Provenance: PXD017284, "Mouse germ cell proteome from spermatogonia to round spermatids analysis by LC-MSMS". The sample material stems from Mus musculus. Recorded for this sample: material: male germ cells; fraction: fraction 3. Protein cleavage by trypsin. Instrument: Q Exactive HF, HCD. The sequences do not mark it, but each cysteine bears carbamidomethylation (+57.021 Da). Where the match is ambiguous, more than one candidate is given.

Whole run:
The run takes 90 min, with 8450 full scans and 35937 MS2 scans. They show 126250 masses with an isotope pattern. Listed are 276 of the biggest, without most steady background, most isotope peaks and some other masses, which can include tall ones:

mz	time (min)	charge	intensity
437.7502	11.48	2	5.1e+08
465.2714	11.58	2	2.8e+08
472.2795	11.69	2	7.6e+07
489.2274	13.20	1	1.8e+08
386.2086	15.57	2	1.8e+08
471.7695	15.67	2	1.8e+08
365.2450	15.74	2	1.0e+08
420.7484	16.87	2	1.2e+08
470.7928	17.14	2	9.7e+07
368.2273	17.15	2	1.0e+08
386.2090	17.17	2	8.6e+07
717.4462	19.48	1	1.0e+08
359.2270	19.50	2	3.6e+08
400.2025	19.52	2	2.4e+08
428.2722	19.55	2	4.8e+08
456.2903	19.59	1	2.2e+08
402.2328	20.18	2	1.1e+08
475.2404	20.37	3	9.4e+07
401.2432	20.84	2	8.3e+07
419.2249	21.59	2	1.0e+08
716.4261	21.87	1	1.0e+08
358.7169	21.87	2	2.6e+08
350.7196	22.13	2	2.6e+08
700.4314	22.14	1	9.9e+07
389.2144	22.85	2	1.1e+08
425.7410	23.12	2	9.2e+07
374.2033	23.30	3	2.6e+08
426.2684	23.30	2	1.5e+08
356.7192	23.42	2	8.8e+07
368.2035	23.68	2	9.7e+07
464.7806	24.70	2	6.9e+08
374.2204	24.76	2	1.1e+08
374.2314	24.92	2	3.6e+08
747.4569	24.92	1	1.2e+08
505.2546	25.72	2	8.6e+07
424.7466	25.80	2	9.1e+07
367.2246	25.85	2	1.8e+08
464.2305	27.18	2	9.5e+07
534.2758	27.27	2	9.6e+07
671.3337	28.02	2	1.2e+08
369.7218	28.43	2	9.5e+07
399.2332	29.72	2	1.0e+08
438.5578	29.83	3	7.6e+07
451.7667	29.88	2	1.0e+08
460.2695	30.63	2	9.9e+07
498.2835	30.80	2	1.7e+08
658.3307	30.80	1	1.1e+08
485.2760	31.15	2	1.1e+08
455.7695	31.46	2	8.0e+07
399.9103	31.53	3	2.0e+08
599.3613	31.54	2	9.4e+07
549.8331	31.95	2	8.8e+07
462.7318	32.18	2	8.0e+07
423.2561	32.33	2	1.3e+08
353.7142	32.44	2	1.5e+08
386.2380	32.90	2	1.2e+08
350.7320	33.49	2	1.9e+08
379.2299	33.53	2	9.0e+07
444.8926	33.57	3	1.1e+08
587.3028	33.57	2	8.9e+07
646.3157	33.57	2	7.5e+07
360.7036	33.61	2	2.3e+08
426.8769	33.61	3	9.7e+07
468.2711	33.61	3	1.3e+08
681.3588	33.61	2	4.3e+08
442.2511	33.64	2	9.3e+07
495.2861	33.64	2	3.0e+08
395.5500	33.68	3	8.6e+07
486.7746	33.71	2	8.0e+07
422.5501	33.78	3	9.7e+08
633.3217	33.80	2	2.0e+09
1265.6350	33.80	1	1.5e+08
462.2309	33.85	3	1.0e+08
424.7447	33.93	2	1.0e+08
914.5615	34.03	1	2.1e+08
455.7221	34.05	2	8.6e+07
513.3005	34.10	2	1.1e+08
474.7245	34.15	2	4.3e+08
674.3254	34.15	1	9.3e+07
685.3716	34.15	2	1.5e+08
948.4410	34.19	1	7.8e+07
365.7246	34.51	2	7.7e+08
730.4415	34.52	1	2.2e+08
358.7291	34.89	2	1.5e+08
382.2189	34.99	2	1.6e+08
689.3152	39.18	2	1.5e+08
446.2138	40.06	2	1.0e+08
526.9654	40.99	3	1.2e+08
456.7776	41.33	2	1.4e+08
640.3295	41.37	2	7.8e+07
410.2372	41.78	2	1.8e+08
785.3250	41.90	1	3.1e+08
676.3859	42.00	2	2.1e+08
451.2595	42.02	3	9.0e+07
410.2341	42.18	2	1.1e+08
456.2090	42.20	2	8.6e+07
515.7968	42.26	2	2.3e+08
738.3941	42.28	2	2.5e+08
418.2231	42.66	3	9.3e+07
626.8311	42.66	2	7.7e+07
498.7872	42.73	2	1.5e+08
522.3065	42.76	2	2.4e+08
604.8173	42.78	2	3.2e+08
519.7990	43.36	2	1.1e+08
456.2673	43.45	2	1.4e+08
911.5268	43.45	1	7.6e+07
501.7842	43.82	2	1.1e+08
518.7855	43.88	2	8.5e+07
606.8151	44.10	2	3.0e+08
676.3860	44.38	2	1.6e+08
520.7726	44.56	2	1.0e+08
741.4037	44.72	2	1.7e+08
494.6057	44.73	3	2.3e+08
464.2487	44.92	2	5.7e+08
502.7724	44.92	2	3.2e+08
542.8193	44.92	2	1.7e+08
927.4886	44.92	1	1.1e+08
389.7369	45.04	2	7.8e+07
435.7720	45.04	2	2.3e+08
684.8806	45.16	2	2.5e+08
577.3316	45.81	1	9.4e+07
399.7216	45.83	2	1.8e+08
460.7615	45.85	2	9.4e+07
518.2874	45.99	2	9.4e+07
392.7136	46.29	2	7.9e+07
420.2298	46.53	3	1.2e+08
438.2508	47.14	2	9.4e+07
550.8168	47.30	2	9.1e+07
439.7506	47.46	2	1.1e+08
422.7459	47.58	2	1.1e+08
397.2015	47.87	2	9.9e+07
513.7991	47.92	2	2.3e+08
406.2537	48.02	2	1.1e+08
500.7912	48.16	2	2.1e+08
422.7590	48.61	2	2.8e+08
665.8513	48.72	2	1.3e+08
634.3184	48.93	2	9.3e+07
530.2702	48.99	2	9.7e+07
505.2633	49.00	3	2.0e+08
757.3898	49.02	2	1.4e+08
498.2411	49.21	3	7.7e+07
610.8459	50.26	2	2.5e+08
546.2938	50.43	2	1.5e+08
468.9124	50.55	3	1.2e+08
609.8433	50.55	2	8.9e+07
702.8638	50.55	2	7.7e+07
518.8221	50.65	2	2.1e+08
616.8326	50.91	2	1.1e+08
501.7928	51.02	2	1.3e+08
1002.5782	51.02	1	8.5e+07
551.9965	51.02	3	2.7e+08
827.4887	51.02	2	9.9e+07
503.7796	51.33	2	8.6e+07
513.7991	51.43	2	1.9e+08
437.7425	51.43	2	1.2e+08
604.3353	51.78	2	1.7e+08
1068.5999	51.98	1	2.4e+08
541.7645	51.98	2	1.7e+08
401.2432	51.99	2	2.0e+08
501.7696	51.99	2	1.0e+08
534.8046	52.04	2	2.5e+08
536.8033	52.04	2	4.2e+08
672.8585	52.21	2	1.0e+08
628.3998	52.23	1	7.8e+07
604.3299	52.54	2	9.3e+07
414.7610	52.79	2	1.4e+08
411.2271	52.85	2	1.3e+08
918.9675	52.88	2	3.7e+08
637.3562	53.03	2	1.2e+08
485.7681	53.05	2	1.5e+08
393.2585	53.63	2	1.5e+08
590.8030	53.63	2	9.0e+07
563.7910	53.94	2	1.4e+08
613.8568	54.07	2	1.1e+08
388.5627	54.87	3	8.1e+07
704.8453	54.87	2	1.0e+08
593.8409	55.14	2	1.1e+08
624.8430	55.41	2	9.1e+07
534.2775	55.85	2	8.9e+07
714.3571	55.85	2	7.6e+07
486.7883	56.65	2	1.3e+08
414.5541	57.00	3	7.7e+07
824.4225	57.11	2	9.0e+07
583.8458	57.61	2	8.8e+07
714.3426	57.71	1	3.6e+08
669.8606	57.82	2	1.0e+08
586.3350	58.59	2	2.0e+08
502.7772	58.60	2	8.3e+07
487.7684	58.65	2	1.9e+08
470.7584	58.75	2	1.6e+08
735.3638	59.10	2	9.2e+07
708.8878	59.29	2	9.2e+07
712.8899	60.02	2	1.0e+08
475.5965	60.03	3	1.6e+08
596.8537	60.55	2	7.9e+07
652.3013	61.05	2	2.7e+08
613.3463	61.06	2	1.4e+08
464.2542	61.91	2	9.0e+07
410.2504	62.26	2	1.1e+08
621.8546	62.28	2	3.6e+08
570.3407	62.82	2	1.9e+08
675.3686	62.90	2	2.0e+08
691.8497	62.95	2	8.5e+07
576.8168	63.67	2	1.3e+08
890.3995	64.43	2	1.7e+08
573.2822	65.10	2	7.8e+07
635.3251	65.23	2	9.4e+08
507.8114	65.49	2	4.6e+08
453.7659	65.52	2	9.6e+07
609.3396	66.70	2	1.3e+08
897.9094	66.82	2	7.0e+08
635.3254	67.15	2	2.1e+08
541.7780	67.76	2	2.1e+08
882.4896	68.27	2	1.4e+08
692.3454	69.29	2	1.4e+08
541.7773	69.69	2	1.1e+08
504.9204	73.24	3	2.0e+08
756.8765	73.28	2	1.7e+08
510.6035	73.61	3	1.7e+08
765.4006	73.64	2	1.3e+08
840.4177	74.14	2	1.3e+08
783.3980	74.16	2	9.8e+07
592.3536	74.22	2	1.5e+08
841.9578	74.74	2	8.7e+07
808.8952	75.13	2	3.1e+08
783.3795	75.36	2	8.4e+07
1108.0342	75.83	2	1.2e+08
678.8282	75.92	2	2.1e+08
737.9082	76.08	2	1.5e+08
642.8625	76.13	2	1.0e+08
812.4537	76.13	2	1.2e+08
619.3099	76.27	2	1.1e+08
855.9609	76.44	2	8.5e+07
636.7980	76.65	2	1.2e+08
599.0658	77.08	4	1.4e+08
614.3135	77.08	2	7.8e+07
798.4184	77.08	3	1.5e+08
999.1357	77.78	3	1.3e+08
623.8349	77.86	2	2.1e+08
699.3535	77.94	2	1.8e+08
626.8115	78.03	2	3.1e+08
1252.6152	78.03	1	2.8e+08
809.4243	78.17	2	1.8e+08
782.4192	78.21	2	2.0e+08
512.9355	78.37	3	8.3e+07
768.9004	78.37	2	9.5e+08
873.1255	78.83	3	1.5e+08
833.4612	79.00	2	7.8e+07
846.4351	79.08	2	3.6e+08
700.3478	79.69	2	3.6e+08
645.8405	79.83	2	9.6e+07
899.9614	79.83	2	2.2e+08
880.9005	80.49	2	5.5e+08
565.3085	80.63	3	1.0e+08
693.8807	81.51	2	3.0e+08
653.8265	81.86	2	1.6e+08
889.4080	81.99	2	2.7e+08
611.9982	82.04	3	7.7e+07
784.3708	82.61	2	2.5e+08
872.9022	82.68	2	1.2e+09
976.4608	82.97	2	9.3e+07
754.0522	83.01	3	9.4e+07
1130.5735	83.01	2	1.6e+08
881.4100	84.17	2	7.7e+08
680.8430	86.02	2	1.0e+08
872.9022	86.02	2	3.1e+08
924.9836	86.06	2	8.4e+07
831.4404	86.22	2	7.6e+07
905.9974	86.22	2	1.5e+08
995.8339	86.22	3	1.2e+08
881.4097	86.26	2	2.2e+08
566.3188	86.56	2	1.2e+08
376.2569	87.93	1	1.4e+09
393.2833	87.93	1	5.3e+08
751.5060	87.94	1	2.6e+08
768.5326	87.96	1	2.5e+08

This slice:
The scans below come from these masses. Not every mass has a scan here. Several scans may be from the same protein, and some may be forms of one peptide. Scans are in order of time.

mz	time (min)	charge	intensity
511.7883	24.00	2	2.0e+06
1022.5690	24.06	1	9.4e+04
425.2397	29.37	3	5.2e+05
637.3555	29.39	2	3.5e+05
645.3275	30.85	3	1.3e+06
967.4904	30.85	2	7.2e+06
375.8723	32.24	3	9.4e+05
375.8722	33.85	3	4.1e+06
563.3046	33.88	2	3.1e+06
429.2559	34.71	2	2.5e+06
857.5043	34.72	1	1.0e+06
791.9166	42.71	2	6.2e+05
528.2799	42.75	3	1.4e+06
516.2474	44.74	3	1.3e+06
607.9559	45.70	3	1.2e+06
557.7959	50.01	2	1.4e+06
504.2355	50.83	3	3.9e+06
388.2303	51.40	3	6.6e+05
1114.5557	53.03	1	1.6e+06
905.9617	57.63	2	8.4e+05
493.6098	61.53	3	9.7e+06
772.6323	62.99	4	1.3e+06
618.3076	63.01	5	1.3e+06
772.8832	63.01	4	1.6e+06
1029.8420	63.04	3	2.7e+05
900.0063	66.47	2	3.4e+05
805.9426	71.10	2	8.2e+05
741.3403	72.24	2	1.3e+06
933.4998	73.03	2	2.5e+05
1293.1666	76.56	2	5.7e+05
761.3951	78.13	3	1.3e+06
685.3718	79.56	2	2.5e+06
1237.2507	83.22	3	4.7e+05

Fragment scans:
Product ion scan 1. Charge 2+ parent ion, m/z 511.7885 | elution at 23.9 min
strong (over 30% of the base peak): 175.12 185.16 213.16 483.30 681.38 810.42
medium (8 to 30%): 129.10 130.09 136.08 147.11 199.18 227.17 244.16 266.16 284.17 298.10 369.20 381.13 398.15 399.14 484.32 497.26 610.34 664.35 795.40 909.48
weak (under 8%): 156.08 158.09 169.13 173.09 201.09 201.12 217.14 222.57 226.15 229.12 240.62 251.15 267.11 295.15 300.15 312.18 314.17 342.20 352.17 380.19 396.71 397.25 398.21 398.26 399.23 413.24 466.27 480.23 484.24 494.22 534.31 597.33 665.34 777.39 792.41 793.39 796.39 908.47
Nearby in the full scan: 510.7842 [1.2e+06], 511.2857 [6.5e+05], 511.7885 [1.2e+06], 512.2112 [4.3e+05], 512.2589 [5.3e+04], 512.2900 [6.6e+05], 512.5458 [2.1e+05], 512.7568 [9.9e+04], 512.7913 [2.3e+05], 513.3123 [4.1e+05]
Fragment assignments: 175.12 -> y1; 312.18 -> y2; 369.20 -> y3; 497.26 -> y4; 610.34 -> y5; 681.38 -> y6; 810.42 -> y7; 909.48 -> y8; 213.16 -> b2; 342.20 -> b3; 413.24 -> b4; 158.09 -> y1-NH3; 295.15 -> y2-NH3; 352.17 -> y3-NH3; 480.23 -> y4-NH3; 240.62 -> y4-NH3++; 664.35 -> y6-NH3; 792.41 -> y7-H2O; 793.39 -> y7-NH3; 396.71 -> y7-H2O++; 185.16 -> a2; 173.09 -> internal EA-CO; 201.09 -> internal EA; 201.12 -> internal VE-CO; 229.12 -> internal VE; 300.15 -> internal VEA; 314.17 -> internal EAL
Best match: LVEALQGHR (99%)
Protein: E3 ubiquitin-protein ligase HERC2 (Herc2, Q4U2R1)

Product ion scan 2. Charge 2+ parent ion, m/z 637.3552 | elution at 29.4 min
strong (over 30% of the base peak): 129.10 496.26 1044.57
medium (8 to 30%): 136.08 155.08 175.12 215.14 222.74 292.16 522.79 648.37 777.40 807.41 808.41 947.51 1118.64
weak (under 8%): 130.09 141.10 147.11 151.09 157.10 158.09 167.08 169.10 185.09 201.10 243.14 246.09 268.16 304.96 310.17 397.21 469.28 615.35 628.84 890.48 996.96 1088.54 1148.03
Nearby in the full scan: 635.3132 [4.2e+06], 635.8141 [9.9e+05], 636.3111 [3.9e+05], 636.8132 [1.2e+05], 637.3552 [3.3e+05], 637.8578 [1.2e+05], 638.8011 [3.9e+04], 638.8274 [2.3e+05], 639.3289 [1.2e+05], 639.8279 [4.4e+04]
Fragment assignments: 175.12 -> y1; 648.37 -> y6; 777.40 -> y7; 890.48 -> y8; 947.51 -> y9; 1044.57 -> y10; 522.79 -> y10++; 158.09 -> y1-NH3; 310.17 -> b3-NH3; 628.84 -> prec-NH3++; 268.16 -> internal PGL; 397.21 -> internal PGLE
Best match: KTPGLESTATIR (99%)
Protein: E3 ubiquitin-protein ligase HERC2 (Herc2, Q4U2R1)

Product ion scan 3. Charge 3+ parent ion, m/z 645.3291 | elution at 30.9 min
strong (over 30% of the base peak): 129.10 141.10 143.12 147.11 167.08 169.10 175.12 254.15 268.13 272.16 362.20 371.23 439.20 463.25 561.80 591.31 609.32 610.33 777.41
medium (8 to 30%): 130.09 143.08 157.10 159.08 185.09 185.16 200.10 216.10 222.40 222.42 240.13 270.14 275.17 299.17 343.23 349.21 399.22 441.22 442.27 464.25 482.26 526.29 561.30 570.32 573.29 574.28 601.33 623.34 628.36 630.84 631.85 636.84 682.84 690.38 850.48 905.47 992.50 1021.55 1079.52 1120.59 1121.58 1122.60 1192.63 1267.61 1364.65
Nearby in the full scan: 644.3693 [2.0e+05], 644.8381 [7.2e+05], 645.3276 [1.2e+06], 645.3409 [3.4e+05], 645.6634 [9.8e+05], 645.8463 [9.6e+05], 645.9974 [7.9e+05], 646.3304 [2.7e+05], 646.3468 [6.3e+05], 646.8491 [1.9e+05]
Fragment assignments: 147.11 -> y1; 275.17 -> y3; 362.20 -> y4; 463.25 -> y5; 591.31 -> y6; 690.38 -> y7; 777.41 -> y8; 905.47 -> y9; 992.50 -> y10; 1079.52 -> y11; 1267.61 -> y13; 1364.65 -> y14; 682.84 -> y14++; 159.08 -> b2; 272.16 -> b3; 371.23 -> b4; 442.27 -> b5; 570.32 -> b6; 129.10 -> y1-H2O; 130.09 -> y1-NH3; 573.29 -> y6-H2O; 574.28 -> y6-NH3; 254.15 -> b3-H2O; 343.23 -> a4; 216.10 -> internal SGA; 299.17 -> internal VAQ
Best match: ASLVAQPSTSSQSVQTSGAK (99%)
Protein: SAYSvFN domain-containing protein 1 (Saysd1, Q8K190)

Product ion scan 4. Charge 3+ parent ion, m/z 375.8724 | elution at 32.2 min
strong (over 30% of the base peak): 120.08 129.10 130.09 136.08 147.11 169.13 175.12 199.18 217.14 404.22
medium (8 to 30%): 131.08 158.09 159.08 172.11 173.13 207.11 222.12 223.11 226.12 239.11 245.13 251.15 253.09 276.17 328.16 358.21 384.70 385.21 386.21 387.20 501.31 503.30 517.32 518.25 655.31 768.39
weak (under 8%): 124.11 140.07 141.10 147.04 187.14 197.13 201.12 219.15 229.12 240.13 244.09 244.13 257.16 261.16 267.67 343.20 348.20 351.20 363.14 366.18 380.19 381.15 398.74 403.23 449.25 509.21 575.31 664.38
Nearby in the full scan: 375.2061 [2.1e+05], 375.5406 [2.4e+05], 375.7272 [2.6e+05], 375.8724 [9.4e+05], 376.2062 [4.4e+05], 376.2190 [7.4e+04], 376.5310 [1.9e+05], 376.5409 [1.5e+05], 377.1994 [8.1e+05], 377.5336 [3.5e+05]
Fragment assignments: 147.11 -> y1; 403.23 -> y3; 518.25 -> y4; 655.31 -> y5; 328.16 -> y5++; 768.39 -> y6; 384.70 -> y6++; 129.10 -> y1-H2O; 130.09 -> y1-NH3; 257.16 -> y2-H2O; 386.21 -> y3-NH3; 199.18 -> a2; 366.18 -> internal LHN(+0.98); 381.15 -> internal HN(+0.98)Q; 509.21 -> internal HN(+0.98)QQ
Best match: LLMLHN(+0.98)QQK (98%)
Protein: X-linked lymphocyte-regulated protein 3B (Xlr3b, Q6P205) (or a close relative)

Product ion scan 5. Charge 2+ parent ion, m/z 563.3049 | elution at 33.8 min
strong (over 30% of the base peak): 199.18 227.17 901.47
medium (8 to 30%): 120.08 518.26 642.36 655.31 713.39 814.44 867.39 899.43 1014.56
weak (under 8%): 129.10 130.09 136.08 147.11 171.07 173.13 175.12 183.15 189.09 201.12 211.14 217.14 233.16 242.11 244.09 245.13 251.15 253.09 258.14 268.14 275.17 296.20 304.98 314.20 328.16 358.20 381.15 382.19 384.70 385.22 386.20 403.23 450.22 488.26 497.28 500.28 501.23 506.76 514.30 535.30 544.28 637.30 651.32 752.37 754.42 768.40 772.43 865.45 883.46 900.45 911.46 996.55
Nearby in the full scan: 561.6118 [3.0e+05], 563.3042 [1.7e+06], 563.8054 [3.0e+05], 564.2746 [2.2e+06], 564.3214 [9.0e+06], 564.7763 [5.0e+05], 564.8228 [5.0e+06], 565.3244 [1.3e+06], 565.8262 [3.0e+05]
Same neutral mass as scan 4, in a different charge state, but 2 min later. Shared peaks include that scan's y1, y3, y4, y5, y5++, y6 and y6++.
Fragment assignments: 147.11 -> y1; 275.17 -> y2; 403.23 -> y3; 518.26 -> y4; 655.31 -> y5; 328.16 -> y5++; 768.40 -> y6; 384.70 -> y6++; 899.43 -> y7; 450.22 -> y7++; 506.76 -> y8++; 227.17 -> b2; 129.10 -> y1-H2O; 130.09 -> y1-NH3; 258.14 -> y2-NH3; 385.22 -> y3-H2O; 386.20 -> y3-NH3; 501.23 -> y4-NH3; 199.18 -> a2; 381.15 -> internal HN(+0.98)Q; 382.19 -> internal MLH
Best match: LLMLHN(+0.98)QQK (99%)
Protein: X-linked lymphocyte-regulated protein 3B (Xlr3b, Q6P205) (or a close relative)

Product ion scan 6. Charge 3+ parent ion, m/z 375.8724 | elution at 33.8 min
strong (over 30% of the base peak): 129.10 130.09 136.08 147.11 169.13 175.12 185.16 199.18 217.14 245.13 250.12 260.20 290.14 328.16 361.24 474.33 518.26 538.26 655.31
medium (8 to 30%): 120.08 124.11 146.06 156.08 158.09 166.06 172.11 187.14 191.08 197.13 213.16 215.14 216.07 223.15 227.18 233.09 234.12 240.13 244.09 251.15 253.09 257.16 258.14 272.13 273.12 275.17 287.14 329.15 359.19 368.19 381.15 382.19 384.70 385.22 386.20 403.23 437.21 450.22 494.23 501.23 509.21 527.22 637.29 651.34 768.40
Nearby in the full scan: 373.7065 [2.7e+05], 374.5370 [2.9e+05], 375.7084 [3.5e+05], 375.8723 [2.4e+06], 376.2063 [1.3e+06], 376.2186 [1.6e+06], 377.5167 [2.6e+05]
Same precursor as scan 4, but 2 min later. The peaks in common include that scan's y1, y3, y4, y5, y5++, y6 and y6++.
Fragment assignments: 147.11 -> y1; 275.17 -> y2; 403.23 -> y3; 518.26 -> y4; 655.31 -> y5; 328.16 -> y5++; 768.40 -> y6; 384.70 -> y6++; 450.22 -> y7++; 227.18 -> b2; 129.10 -> y1-H2O; 130.09 -> y1-NH3; 257.16 -> y2-H2O; 258.14 -> y2-NH3; 385.22 -> y3-H2O; 386.20 -> y3-NH3; 501.23 -> y4-NH3; 199.18 -> a2; 381.15 -> internal HN(+0.98)Q; 382.19 -> internal MLH; 494.23 -> internal LHN(+0.98)Q; 509.21 -> internal HN(+0.98)QQ
Best match: LLMLHN(+0.98)QQK (99%)
Protein: X-linked lymphocyte-regulated protein 3B (Xlr3b, Q6P205) (or a close relative)

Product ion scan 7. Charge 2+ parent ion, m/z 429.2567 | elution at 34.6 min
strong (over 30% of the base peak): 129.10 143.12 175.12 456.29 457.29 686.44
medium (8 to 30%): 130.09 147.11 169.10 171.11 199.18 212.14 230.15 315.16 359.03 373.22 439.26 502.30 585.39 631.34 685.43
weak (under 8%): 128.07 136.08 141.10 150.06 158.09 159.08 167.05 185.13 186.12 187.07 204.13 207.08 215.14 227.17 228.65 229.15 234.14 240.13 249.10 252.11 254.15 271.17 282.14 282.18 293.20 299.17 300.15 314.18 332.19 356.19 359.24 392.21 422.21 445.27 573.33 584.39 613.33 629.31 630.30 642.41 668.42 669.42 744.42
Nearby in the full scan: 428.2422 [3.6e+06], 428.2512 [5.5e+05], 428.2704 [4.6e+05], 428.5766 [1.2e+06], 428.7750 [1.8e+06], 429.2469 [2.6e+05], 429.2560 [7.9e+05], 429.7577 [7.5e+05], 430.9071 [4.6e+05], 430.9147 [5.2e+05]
Fragment assignments: 147.11 -> y1; 204.13 -> y2; 332.19 -> y3; 445.27 -> y4; 502.30 -> y5; 631.34 -> y6; 744.42 -> y7; 227.17 -> b2; 129.10 -> y1-H2O; 130.09 -> y1-NH3; 186.12 -> y2-H2O; 314.18 -> y3-H2O; 315.16 -> y3-NH3; 613.33 -> y6-H2O; 199.18 -> a2
Best match: LLEGLQGK (90%)
Protein: E3 ubiquitin-protein ligase HERC2 (Herc2, Q4U2R1)

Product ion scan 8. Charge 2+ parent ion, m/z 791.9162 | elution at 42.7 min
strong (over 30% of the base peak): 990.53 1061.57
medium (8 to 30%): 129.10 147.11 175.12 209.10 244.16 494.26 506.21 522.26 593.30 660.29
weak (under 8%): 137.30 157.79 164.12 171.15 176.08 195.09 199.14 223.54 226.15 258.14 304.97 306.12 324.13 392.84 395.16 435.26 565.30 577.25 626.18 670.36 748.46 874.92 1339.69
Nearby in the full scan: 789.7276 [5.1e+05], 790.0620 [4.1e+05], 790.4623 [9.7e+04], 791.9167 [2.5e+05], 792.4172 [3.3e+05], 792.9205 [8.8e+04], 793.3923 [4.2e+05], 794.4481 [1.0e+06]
Fragment assignments: 175.12 -> y1; 990.53 -> y9; 1061.57 -> y10; 199.14 -> b2; 522.26 -> b5; 593.30 -> b6; 171.15 -> a2; 565.30 -> a6; 195.09 -> internal GH; 209.10 -> internal HA; 306.12 -> internal EGH-H2O; 324.13 -> internal EGH; 395.16 -> internal EGHA
Best match: VVEGHAPFTAASLQR (90%)
Protein: E3 ubiquitin-protein ligase HERC2 (Herc2, Q4U2R1)

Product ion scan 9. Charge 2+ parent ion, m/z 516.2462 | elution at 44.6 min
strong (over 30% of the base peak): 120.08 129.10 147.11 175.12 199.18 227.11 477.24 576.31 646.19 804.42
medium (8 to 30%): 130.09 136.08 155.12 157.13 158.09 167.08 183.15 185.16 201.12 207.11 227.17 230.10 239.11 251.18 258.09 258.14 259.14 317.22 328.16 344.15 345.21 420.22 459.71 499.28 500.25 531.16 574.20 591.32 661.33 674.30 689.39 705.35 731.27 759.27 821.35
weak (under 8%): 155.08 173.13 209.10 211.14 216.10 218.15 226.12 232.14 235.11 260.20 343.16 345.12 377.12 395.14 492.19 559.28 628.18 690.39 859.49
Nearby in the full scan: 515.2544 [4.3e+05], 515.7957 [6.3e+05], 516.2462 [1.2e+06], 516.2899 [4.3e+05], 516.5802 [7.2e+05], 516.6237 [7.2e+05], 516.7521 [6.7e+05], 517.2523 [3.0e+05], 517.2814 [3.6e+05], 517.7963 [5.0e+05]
Fragment assignments: none
Best match: no reliable match

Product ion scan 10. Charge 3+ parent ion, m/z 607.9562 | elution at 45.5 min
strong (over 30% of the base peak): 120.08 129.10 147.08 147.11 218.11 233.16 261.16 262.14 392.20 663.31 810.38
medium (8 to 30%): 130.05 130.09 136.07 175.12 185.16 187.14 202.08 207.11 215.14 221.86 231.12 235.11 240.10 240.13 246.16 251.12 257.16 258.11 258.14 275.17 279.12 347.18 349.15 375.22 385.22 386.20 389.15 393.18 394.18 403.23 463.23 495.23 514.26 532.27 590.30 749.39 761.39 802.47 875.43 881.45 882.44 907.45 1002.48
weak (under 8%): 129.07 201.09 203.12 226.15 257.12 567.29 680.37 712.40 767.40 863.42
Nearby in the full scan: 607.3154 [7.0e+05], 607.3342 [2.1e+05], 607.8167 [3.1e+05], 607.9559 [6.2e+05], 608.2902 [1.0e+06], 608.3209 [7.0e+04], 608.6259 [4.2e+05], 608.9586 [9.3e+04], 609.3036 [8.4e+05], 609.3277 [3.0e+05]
Fragment assignments: 147.11 -> y1; 275.17 -> y2; 403.23 -> y3; 532.27 -> y4; 663.31 -> y5; 810.38 -> y6; 567.29 -> b5; 680.37 -> b6; 767.40 -> b7; 881.45 -> b8; 129.10 -> y1-H2O; 130.09 -> y1-NH3; 257.16 -> y2-H2O; 258.14 -> y2-NH3; 385.22 -> y3-H2O; 386.20 -> y3-NH3; 514.26 -> y4-H2O; 749.39 -> b7-H2O; 863.42 -> b8-H2O; 389.15 -> internal MEQ; 120.08 -> imm(F)
Best match: KHAETLSNMFMEQQK (99%)
Protein: X-linked lymphocyte-regulated protein 3B (Xlr3b, Q6P205) (or a close relative)

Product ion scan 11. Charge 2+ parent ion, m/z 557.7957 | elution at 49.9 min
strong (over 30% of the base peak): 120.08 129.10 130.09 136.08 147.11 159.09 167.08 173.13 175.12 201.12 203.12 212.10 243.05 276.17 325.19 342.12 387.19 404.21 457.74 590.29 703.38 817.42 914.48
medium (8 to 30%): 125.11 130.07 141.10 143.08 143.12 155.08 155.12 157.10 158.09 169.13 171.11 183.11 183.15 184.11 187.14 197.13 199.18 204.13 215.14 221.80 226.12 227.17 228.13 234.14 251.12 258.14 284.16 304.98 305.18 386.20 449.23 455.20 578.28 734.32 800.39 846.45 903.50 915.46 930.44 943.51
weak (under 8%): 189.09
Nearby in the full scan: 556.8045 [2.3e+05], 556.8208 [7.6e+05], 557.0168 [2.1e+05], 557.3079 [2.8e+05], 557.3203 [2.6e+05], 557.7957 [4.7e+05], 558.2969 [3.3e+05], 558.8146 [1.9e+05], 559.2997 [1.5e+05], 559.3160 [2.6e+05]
Fragment assignments: 147.11 -> y1; 404.21 -> y3; 590.29 -> y4; 703.38 -> y5; 817.42 -> y6; 914.48 -> y7; 457.74 -> y7++; 201.12 -> b2; 129.10 -> y1-H2O; 130.09 -> y1-NH3; 258.14 -> y2-H2O; 386.20 -> y3-H2O; 387.19 -> y3-NH3; 800.39 -> y6-NH3; 449.23 -> y7-NH3++; 183.11 -> b2-H2O; 173.13 -> a2; 325.19 -> internal PNL; 159.09 -> imm(W)
Best match: LSPNLWQEK (99%)
Protein: E3 ubiquitin-protein ligase HERC2 (Herc2, Q4U2R1)

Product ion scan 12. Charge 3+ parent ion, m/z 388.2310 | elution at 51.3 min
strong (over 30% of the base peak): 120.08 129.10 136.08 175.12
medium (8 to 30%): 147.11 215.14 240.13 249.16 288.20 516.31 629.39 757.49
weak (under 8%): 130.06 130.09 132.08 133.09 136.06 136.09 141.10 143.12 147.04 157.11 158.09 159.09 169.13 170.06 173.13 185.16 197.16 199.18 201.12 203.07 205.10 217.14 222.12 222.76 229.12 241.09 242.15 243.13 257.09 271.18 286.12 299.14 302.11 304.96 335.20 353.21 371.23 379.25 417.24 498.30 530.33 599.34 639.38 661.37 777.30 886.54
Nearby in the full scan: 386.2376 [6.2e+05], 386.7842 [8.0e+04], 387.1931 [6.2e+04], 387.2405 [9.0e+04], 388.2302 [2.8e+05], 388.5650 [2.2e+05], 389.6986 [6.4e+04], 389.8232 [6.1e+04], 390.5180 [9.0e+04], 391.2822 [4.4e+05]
Fragment assignments: 175.12 -> y1; 288.20 -> y2; 516.31 -> y4; 629.39 -> y5; 757.49 -> y6; 379.25 -> y6++; 886.54 -> y7; 157.11 -> y1-H2O; 158.09 -> y1-NH3; 271.18 -> y2-NH3; 498.30 -> y4-H2O; 249.16 -> a2; 201.12 -> internal EV-CO; 215.14 -> internal LE-CO; 229.12 -> internal EV; 243.13 -> internal LE; 136.08 -> imm(Y)
Best match: YLEKLEVLR (99%)
Protein: X-linked lymphocyte-regulated protein 3B (Xlr3b, Q6P205) (or a close relative)

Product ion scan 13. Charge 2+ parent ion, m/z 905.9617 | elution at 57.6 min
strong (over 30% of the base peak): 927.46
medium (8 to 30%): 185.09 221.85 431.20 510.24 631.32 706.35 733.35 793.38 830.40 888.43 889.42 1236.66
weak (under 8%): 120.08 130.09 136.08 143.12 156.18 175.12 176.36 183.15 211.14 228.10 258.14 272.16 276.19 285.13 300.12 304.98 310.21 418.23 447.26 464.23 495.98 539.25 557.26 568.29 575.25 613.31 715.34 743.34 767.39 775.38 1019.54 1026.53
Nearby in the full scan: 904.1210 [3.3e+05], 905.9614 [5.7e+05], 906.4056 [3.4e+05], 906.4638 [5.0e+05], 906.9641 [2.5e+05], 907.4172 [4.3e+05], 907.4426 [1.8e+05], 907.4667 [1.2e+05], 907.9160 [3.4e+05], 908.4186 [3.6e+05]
Fragment assignments: 418.23 -> y4; 733.35 -> y7; 830.40 -> y8; 927.46 -> y9; 464.23 -> y9++; 1026.53 -> y10; 1236.66 -> y12; 272.16 -> b3; 130.09 -> y1-NH3; 715.34 -> y7-H2O; 557.26 -> b6-H2O; 767.39 -> b8-H2O; 143.12 -> a2; 183.15 -> internal PI-CO; 185.09 -> internal SP; 211.14 -> internal PI; 300.12 -> internal DSP; 310.21 -> internal PIV; 510.24 -> internal PPPMS
Best match: GLTTDSPIVPPPMSPSSK (90%)
Protein: Cytoplasmic dynein 1 intermediate chain 2 (Dync1i2, O88487)

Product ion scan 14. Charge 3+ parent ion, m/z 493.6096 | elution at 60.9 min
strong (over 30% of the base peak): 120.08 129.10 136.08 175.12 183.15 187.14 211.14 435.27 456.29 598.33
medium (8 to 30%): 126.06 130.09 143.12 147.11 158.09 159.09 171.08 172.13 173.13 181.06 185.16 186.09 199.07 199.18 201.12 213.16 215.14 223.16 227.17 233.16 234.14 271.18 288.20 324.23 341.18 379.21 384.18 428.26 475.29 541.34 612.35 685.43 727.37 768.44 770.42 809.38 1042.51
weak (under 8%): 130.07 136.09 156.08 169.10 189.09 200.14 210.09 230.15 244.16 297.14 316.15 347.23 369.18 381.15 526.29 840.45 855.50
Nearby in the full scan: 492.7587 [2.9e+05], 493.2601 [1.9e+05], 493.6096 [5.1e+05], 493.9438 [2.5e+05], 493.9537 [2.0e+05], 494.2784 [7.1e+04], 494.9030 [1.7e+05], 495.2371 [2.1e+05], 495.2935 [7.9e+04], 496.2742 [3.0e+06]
Fragment assignments: 147.11 -> y1; 234.14 -> y2; 347.23 -> y3; 475.29 -> y4; 612.35 -> y5; 727.37 -> y6; 840.45 -> y7; 1042.51 -> y9; 211.14 -> b2; 324.23 -> b3; 129.10 -> y1-H2O; 130.09 -> y1-NH3; 183.15 -> a2; 316.15 -> internal LSD; 379.21 -> internal HQI; 381.15 -> internal N(+0.98)HQ; 526.29 -> internal PLLSD
Best match: IPLLSDLN(+0.98)HQISK (99%)
Protein: Peroxiredoxin-4 (Prdx4, O08807)

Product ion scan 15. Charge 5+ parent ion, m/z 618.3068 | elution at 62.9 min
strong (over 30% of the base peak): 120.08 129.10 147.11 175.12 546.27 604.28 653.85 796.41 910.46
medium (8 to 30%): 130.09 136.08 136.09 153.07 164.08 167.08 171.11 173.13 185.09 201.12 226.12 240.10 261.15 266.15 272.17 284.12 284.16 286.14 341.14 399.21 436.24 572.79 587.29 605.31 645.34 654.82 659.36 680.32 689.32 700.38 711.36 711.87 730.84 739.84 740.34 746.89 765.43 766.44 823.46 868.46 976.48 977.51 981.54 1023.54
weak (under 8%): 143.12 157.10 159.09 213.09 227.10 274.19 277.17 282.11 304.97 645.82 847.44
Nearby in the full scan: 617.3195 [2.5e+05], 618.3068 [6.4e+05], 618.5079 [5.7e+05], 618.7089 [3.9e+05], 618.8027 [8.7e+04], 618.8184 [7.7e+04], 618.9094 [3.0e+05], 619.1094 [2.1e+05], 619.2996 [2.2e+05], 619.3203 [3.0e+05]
Fragment assignments: 175.12 -> y1; 399.21 -> y3; 546.27 -> y4; 659.36 -> y5; 796.41 -> y6; 266.15 -> y6+++; 910.46 -> y7; 1023.54 -> y8; 653.85 -> y11++; 436.24 -> y11+++; 711.36 -> y12++; 746.89 -> y13++; 604.28 -> b11++; 645.34 -> y11-NH3++; 689.32 -> b13-H2O++; 739.84 -> b14-H2O++; 740.34 -> b14-NH3++; 143.12 -> internal LG-CO; 157.10 -> internal PS-CO; 167.08 -> internal PS-H2O; 171.11 -> internal LG; 173.13 -> internal TV-CO; 185.09 -> internal PS; 201.12 -> internal TV; 213.09 -> internal DP; 284.12 -> internal ADP; 284.16 -> internal PSV; 286.14 -> internal DLG; 120.08 -> imm(F); 711.87 -> y12++ isotope
Best match: KIAQNDHDLGDTSTVADPSVINHLFSHR (90%)
Protein: Acetyl-coenzyme A synthetase, cytoplasmic (Acss2, Q9QXG4)
Another precursor seems to contribute: RAPFDLFENK/2 at m/z 618.82, with 147.11 -> y1; 261.15 -> y2; 587.29 -> b5; 700.38 -> b6; 847.44 -> b7; 976.48 -> b8

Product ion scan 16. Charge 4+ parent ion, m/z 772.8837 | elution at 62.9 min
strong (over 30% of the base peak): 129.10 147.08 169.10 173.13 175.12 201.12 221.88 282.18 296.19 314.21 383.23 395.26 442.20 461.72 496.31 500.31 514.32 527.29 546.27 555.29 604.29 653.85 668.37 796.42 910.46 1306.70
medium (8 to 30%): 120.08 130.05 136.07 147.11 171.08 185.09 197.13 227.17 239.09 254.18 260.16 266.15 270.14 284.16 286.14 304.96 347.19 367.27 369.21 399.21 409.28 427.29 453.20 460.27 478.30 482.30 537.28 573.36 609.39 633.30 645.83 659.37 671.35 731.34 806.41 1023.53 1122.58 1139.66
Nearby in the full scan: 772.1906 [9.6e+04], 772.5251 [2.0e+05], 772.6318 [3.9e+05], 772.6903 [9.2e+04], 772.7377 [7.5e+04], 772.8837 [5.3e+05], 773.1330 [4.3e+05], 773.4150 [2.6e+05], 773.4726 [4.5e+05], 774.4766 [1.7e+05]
Fragment assignments: 175.12 -> y1; 399.21 -> y3; 546.27 -> y4; 659.37 -> y5; 796.42 -> y6; 266.15 -> y6+++; 910.46 -> y7; 1023.53 -> y8; 1306.70 -> y11; 653.85 -> y11++; 461.72 -> b8++; 604.29 -> b11++; 296.19 -> b3-NH3; 453.20 -> b8-NH3++; 284.16 -> internal PSV; 286.14 -> internal DLG; 120.08 -> imm(F)
Best match: KIAQNDHDLGDTSTVADPSVINHLFSHR isolated at M+1 (90%)
Protein: Acetyl-coenzyme A synthetase, cytoplasmic (Acss2, Q9QXG4)

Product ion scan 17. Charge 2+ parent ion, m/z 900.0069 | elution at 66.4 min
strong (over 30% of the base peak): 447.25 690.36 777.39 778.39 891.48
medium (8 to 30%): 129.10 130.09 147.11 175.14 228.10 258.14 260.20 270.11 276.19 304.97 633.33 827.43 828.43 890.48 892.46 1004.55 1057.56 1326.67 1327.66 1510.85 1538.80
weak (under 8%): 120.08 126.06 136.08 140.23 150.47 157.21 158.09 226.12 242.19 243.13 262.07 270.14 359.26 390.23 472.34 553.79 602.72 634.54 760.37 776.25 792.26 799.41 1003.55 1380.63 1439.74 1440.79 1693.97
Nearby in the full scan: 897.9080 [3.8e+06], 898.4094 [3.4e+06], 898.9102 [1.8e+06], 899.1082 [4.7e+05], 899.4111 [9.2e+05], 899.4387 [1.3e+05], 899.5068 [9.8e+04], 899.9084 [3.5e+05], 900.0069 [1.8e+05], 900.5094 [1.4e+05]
Fragment assignments: 147.11 -> y1; 260.20 -> y2; 359.26 -> y3; 472.34 -> y4; 243.13 -> b2; 1057.56 -> b9; 1326.67 -> b12; 1439.74 -> b13; 1538.80 -> b14; 129.10 -> y1-H2O; 130.09 -> y1-NH3; 890.48 -> prec-H2O++; 136.08 -> imm(Y)
Best match: IEEYGLRPVPGDLVLK isolated at M+1 (90%)
Protein: Pseudouridylate synthase 7 homolog (Pus7, Q91VU7)

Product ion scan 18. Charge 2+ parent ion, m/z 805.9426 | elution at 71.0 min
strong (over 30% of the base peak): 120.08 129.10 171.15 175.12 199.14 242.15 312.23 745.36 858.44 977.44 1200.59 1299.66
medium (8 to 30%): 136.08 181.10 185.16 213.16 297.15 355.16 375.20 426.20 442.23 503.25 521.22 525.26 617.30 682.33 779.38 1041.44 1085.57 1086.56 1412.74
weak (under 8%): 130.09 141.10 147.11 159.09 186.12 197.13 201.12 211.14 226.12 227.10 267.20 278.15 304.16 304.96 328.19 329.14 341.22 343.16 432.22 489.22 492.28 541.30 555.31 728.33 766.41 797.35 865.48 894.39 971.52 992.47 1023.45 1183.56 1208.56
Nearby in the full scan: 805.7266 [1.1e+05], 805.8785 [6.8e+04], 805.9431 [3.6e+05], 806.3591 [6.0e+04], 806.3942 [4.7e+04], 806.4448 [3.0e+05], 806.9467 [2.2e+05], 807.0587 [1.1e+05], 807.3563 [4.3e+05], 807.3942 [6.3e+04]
Fragment assignments: 175.12 -> y1; 304.16 -> y2; 432.22 -> y3; 503.25 -> y4; 617.30 -> y5; 745.36 -> y6; 858.44 -> y7; 971.52 -> y8; 1085.57 -> y9; 1200.59 -> y10; 1299.66 -> y11; 1412.74 -> y12; 199.14 -> b2; 312.23 -> b3; 728.33 -> y6-NH3; 1183.56 -> y10-NH3; 171.15 -> a2; 185.16 -> internal VL-CO; 213.16 -> internal VL; 242.15 -> internal LQ; 328.19 -> internal LVN(+0.98); 329.14 -> internal VN(+0.98)N; 341.22 -> internal NIL; 343.16 -> internal N(+0.98)NI; 442.23 -> internal LVN(+0.98)N
Best match: VVLVN(+0.98)NILQNAQER (70%); alternatively VVLVNN(+0.98)ILQNAQER (30%)
Protein: SNARE-associated protein Snapin (Snapin, Q9Z266)

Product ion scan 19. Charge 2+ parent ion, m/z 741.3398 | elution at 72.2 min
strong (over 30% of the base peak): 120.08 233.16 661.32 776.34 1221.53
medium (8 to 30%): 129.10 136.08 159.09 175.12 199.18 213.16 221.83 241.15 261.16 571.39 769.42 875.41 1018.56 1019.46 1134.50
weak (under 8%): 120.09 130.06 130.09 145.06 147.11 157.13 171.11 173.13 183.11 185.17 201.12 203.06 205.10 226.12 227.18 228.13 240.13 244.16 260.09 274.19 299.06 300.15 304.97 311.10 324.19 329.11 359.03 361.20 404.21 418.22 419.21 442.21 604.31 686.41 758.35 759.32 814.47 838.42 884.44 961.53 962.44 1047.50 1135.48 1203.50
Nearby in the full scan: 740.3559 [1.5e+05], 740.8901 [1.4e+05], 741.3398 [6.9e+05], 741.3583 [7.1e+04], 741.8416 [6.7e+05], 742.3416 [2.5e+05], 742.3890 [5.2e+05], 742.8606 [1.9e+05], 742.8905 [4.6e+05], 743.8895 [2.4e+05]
Fragment assignments: 175.12 -> y1; 361.20 -> y2; 418.22 -> y3; 661.32 -> y5; 776.34 -> y6; 875.41 -> y7; 962.44 -> y8; 1019.46 -> y9; 1134.50 -> y10; 1221.53 -> y11; 261.16 -> b2; 759.32 -> y6-NH3; 1203.50 -> y11-H2O; 233.16 -> a2; 145.06 -> internal GS; 173.13 -> internal IS-CO; 183.11 -> internal IS-H2O; 201.12 -> internal IS; 203.06 -> internal SD; 260.09 -> internal SDG; 120.08 -> imm(F); 159.09 -> imm(W)
Best match: FISDGSVN(+0.98)GWGWR (99%)
Protein: E3 ubiquitin-protein ligase HERC2 (Herc2, Q4U2R1)

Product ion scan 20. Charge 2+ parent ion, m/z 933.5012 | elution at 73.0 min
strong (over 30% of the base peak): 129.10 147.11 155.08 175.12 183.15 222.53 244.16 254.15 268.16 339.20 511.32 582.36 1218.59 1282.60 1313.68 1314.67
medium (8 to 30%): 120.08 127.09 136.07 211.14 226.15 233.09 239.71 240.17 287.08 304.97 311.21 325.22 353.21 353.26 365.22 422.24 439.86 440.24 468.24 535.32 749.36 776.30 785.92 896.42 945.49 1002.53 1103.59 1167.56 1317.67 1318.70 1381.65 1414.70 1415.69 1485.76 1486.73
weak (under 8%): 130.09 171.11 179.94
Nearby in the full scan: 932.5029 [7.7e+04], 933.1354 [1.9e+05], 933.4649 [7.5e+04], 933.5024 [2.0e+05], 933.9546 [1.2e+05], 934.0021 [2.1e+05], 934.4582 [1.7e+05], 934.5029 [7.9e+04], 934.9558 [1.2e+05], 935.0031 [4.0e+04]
Fragment assignments: 147.11 -> y1; 244.16 -> y2; 511.32 -> y5; 582.36 -> y6; 1313.68 -> y12; 1414.70 -> y13; 1485.76 -> y14; 171.11 -> b2; 268.16 -> b3; 129.10 -> y1-H2O; 130.09 -> y1-NH3; 226.15 -> y2-H2O; 535.32 -> b6-H2O; 240.17 -> a3; 339.20 -> internal GPIA; 365.22 -> internal PGLP; 136.07 -> imm(Y)
Best match: IGPIATPDYIQN(+0.98)APGLPK (95%)
Protein: Acetyl-coenzyme A synthetase, cytoplasmic (Acss2, Q9QXG4)

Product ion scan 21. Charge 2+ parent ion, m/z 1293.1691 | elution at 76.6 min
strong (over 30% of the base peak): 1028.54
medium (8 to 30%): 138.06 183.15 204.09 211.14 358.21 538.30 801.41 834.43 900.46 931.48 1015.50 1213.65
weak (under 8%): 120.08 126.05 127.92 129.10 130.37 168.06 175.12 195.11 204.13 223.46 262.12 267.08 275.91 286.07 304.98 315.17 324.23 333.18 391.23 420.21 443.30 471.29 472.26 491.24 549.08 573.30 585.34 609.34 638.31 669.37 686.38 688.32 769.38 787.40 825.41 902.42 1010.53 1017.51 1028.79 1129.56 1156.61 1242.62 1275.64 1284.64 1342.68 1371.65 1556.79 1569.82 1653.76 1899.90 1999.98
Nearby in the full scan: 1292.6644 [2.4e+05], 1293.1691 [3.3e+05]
Fragment assignments: 204.13 -> y2; 333.18 -> y3; 420.21 -> y4; 491.24 -> y5; 638.31 -> y6; 834.43 -> y8; 931.48 -> y9; 1028.54 -> y10; 1213.65 -> y12; 1342.68 -> y13; 1569.82 -> y15; 1999.98 -> y19; 211.14 -> b2; 324.23 -> b3; 471.29 -> b4; 585.34 -> b5; 686.38 -> b6; 801.41 -> b7; 1015.50 -> b9; 1129.56 -> b10; 1242.62 -> b11; 1556.79 -> b14; 129.10 -> y1-H2O; 315.17 -> y3-H2O; 1010.53 -> y10-H2O; 183.15 -> a2; 443.30 -> a4; 195.11 -> internal PP; 262.12 -> internal FN; 358.21 -> internal PLF; 391.23 -> internal PPPV; 472.26 -> internal PLFN; 538.30 -> internal PPPVF; 573.30 -> internal PLFNT; 609.34 -> internal PPPVFA; 688.32 -> internal PLFNTD; 120.08 -> imm(F)
Best match: IPLFNTDVDNLEGKPPPVFASEGK isolated at M+1 (99%)
Protein: Pseudouridylate synthase 7 homolog (Pus7, Q91VU7)

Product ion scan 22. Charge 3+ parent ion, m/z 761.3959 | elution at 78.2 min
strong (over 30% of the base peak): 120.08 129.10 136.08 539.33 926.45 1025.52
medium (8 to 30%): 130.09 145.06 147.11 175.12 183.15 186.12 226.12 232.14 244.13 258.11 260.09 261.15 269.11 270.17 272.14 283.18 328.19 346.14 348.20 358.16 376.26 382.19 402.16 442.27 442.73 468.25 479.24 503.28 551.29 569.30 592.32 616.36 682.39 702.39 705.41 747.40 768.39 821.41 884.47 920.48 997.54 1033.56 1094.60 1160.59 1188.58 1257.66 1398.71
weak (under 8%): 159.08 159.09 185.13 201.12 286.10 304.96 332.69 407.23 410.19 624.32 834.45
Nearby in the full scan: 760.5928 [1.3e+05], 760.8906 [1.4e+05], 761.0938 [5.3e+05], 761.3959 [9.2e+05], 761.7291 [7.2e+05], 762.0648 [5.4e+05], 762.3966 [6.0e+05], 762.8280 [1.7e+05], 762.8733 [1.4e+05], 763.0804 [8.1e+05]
Fragment assignments: 147.11 -> y1; 261.15 -> y2; 503.28 -> y4; 616.36 -> y5; 747.40 -> y6; 884.47 -> y7; 442.73 -> y7++; 997.54 -> y8; 1094.60 -> y9; 1257.66 -> y10; 272.14 -> b2; 468.25 -> b4; 569.30 -> b5; 682.39 -> b6; 926.45 -> b8; 1025.52 -> b9; 1188.58 -> b10; 1398.71 -> b12; 768.39 -> b13++; 129.10 -> y1-H2O; 130.09 -> y1-NH3; 244.13 -> y2-NH3; 226.12 -> b4-NH3++; 551.29 -> b5-H2O; 332.69 -> b6-H2O++; 1160.59 -> a10; 201.12 -> internal VT; 269.11 -> internal HM; 348.20 -> internal PIH; 358.16 -> internal LED; 382.19 -> internal IHM; 479.24 -> internal PIHM; 592.32 -> internal PIHMI; 705.41 -> internal PIHMIL; 136.08 -> imm(Y)
Best match: RDPVTLEDVYPIHMILENK (99%)
Protein: General transcription factor 3C polypeptide 1 (Gtf3c1, Q8K284)

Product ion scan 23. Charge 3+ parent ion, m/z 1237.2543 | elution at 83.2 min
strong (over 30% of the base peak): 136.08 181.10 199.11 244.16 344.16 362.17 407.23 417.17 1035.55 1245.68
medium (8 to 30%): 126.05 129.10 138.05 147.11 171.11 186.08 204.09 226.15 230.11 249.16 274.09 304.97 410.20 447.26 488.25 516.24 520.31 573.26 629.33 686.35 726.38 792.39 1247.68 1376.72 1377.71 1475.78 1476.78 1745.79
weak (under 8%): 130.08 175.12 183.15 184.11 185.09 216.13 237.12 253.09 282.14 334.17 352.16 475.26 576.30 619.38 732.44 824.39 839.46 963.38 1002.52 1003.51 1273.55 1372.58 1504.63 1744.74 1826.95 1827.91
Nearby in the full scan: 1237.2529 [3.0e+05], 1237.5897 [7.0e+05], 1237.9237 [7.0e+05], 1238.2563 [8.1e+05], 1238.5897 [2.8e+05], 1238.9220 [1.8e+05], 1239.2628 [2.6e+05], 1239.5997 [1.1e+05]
Fragment assignments: 147.11 -> y1; 244.16 -> y2; 407.23 -> y3; 520.31 -> y4; 619.38 -> y5; 1035.55 -> y9; 1245.68 -> y11; 1376.72 -> y12; 1475.78 -> y13; 1826.95 -> y16; 230.11 -> b3; 129.10 -> y1-H2O; 130.08 -> y1-NH3; 226.15 -> y2-H2O; 410.20 -> b5-H2O; 573.26 -> b6-H2O; 686.35 -> b7-H2O; 1273.55 -> b12-H2O; 171.11 -> internal TP-CO; 181.10 -> internal TP-H2O; 199.11 -> internal TP; 344.16 -> internal PTY-H2O; 352.16 -> internal HDV; 362.17 -> internal PTY; 417.17 -> internal PGFD; 475.26 -> internal PTYI; 516.24 -> internal PGFDV; 629.33 -> internal PGFDVI; 136.08 -> imm(Y); 1377.71 -> y12 isotope; 1476.78 -> y13 isotope
Best match: GATPTYIEEDDVDNYSIHDVVMPLPGFDVIYPK (90%)
Protein: Pseudouridylate synthase 7 homolog (Pus7, Q91VU7)

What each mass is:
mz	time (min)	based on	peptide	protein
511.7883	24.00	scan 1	LVEALQGHR	Herc2
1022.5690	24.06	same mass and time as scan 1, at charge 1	LVEALQGHR	Herc2
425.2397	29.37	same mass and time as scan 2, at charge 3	KTPGLESTATIR	Herc2
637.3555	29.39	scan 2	KTPGLESTATIR	Herc2
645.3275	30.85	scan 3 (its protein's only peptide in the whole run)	ASLVAQPSTSSQSVQTSGAK	Saysd1 (rests on one peptide)
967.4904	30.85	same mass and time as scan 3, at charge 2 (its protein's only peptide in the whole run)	ASLVAQPSTSSQSVQTSGAK	Saysd1 (rests on one peptide)
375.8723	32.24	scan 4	LLMLHN(+0.98)QQK	Xlr3b (or a close relative)
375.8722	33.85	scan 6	LLMLHN(+0.98)QQK	Xlr3b (or a close relative)
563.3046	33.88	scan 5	LLMLHN(+0.98)QQK	Xlr3b (or a close relative)
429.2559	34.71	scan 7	LLEGLQGK	Herc2
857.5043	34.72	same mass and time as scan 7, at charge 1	LLEGLQGK	Herc2
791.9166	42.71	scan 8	VVEGHAPFTAASLQR	Herc2
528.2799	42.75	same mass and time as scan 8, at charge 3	VVEGHAPFTAASLQR	Herc2
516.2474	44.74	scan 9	unknown	-
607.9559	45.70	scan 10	KHAETLSNMFMEQQK	Xlr3b (or a close relative)
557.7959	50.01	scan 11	LSPNLWQEK	Herc2
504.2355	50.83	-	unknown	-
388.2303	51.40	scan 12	YLEKLEVLR	Xlr3b (or a close relative)
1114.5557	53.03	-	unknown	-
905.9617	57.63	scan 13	GLTTDSPIVPPPMSPSSK	Dync1i2
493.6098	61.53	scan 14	IPLLSDLN(+0.98)HQISK	Prdx4
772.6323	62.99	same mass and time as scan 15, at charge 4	KIAQNDHDLGDTSTVADPSVINHLFSHR	Acss2
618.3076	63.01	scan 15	KIAQNDHDLGDTSTVADPSVINHLFSHR	Acss2
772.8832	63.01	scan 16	KIAQNDHDLGDTSTVADPSVINHLFSHR isolated at M+1	Acss2
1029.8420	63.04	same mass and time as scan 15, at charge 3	KIAQNDHDLGDTSTVADPSVINHLFSHR	Acss2
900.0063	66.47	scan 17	IEEYGLRPVPGDLVLK isolated at M+1	Pus7
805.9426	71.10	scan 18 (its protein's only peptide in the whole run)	VVLVN(+0.98)NILQNAQER (site uncertain)	Snapin (rests on one peptide)
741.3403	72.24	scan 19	FISDGSVN(+0.98)GWGWR	Herc2
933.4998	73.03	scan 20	IGPIATPDYIQN(+0.98)APGLPK	Acss2
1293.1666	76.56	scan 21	IPLFNTDVDNLEGKPPPVFASEGK isolated at M+1	Pus7
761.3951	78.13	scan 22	RDPVTLEDVYPIHMILENK	Gtf3c1
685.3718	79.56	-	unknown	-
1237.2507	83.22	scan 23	GATPTYIEEDDVDNYSIHDVVMPLPGFDVIYPK	Pus7

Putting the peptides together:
- Scans 1, 2, 7, 8, 11 and 19: 6 peptides of E3 ubiquitin-protein ligase HERC2 (Herc2, Q4U2R1). These scans cover residues 703-710, 2056-2070, 2948-2959, 3463-3471, 3693-3705 and 4138-4146 of its 4836 residues.
- Scans 4, 5, 6, 10 and 12: 3 peptides of X-linked lymphocyte-regulated protein 3B (Xlr3b, Q6P205). These scans cover residues 137-151, 174-182 and 204-212 of its 226 residues. Each could also come from a close relative.
- Scans 15, 16 and 20: 2 peptides of Acetyl-coenzyme A synthetase, cytoplasmic (Acss2, Q9QXG4). These scans cover residues 639-656 and 669-696 of its 701 residues.
- Scans 17, 21 and 23: 3 peptides of Pseudouridylate synthase 7 homolog (Pus7, Q91VU7). These scans cover residues 491-539 and 595-618 of its 660 residues.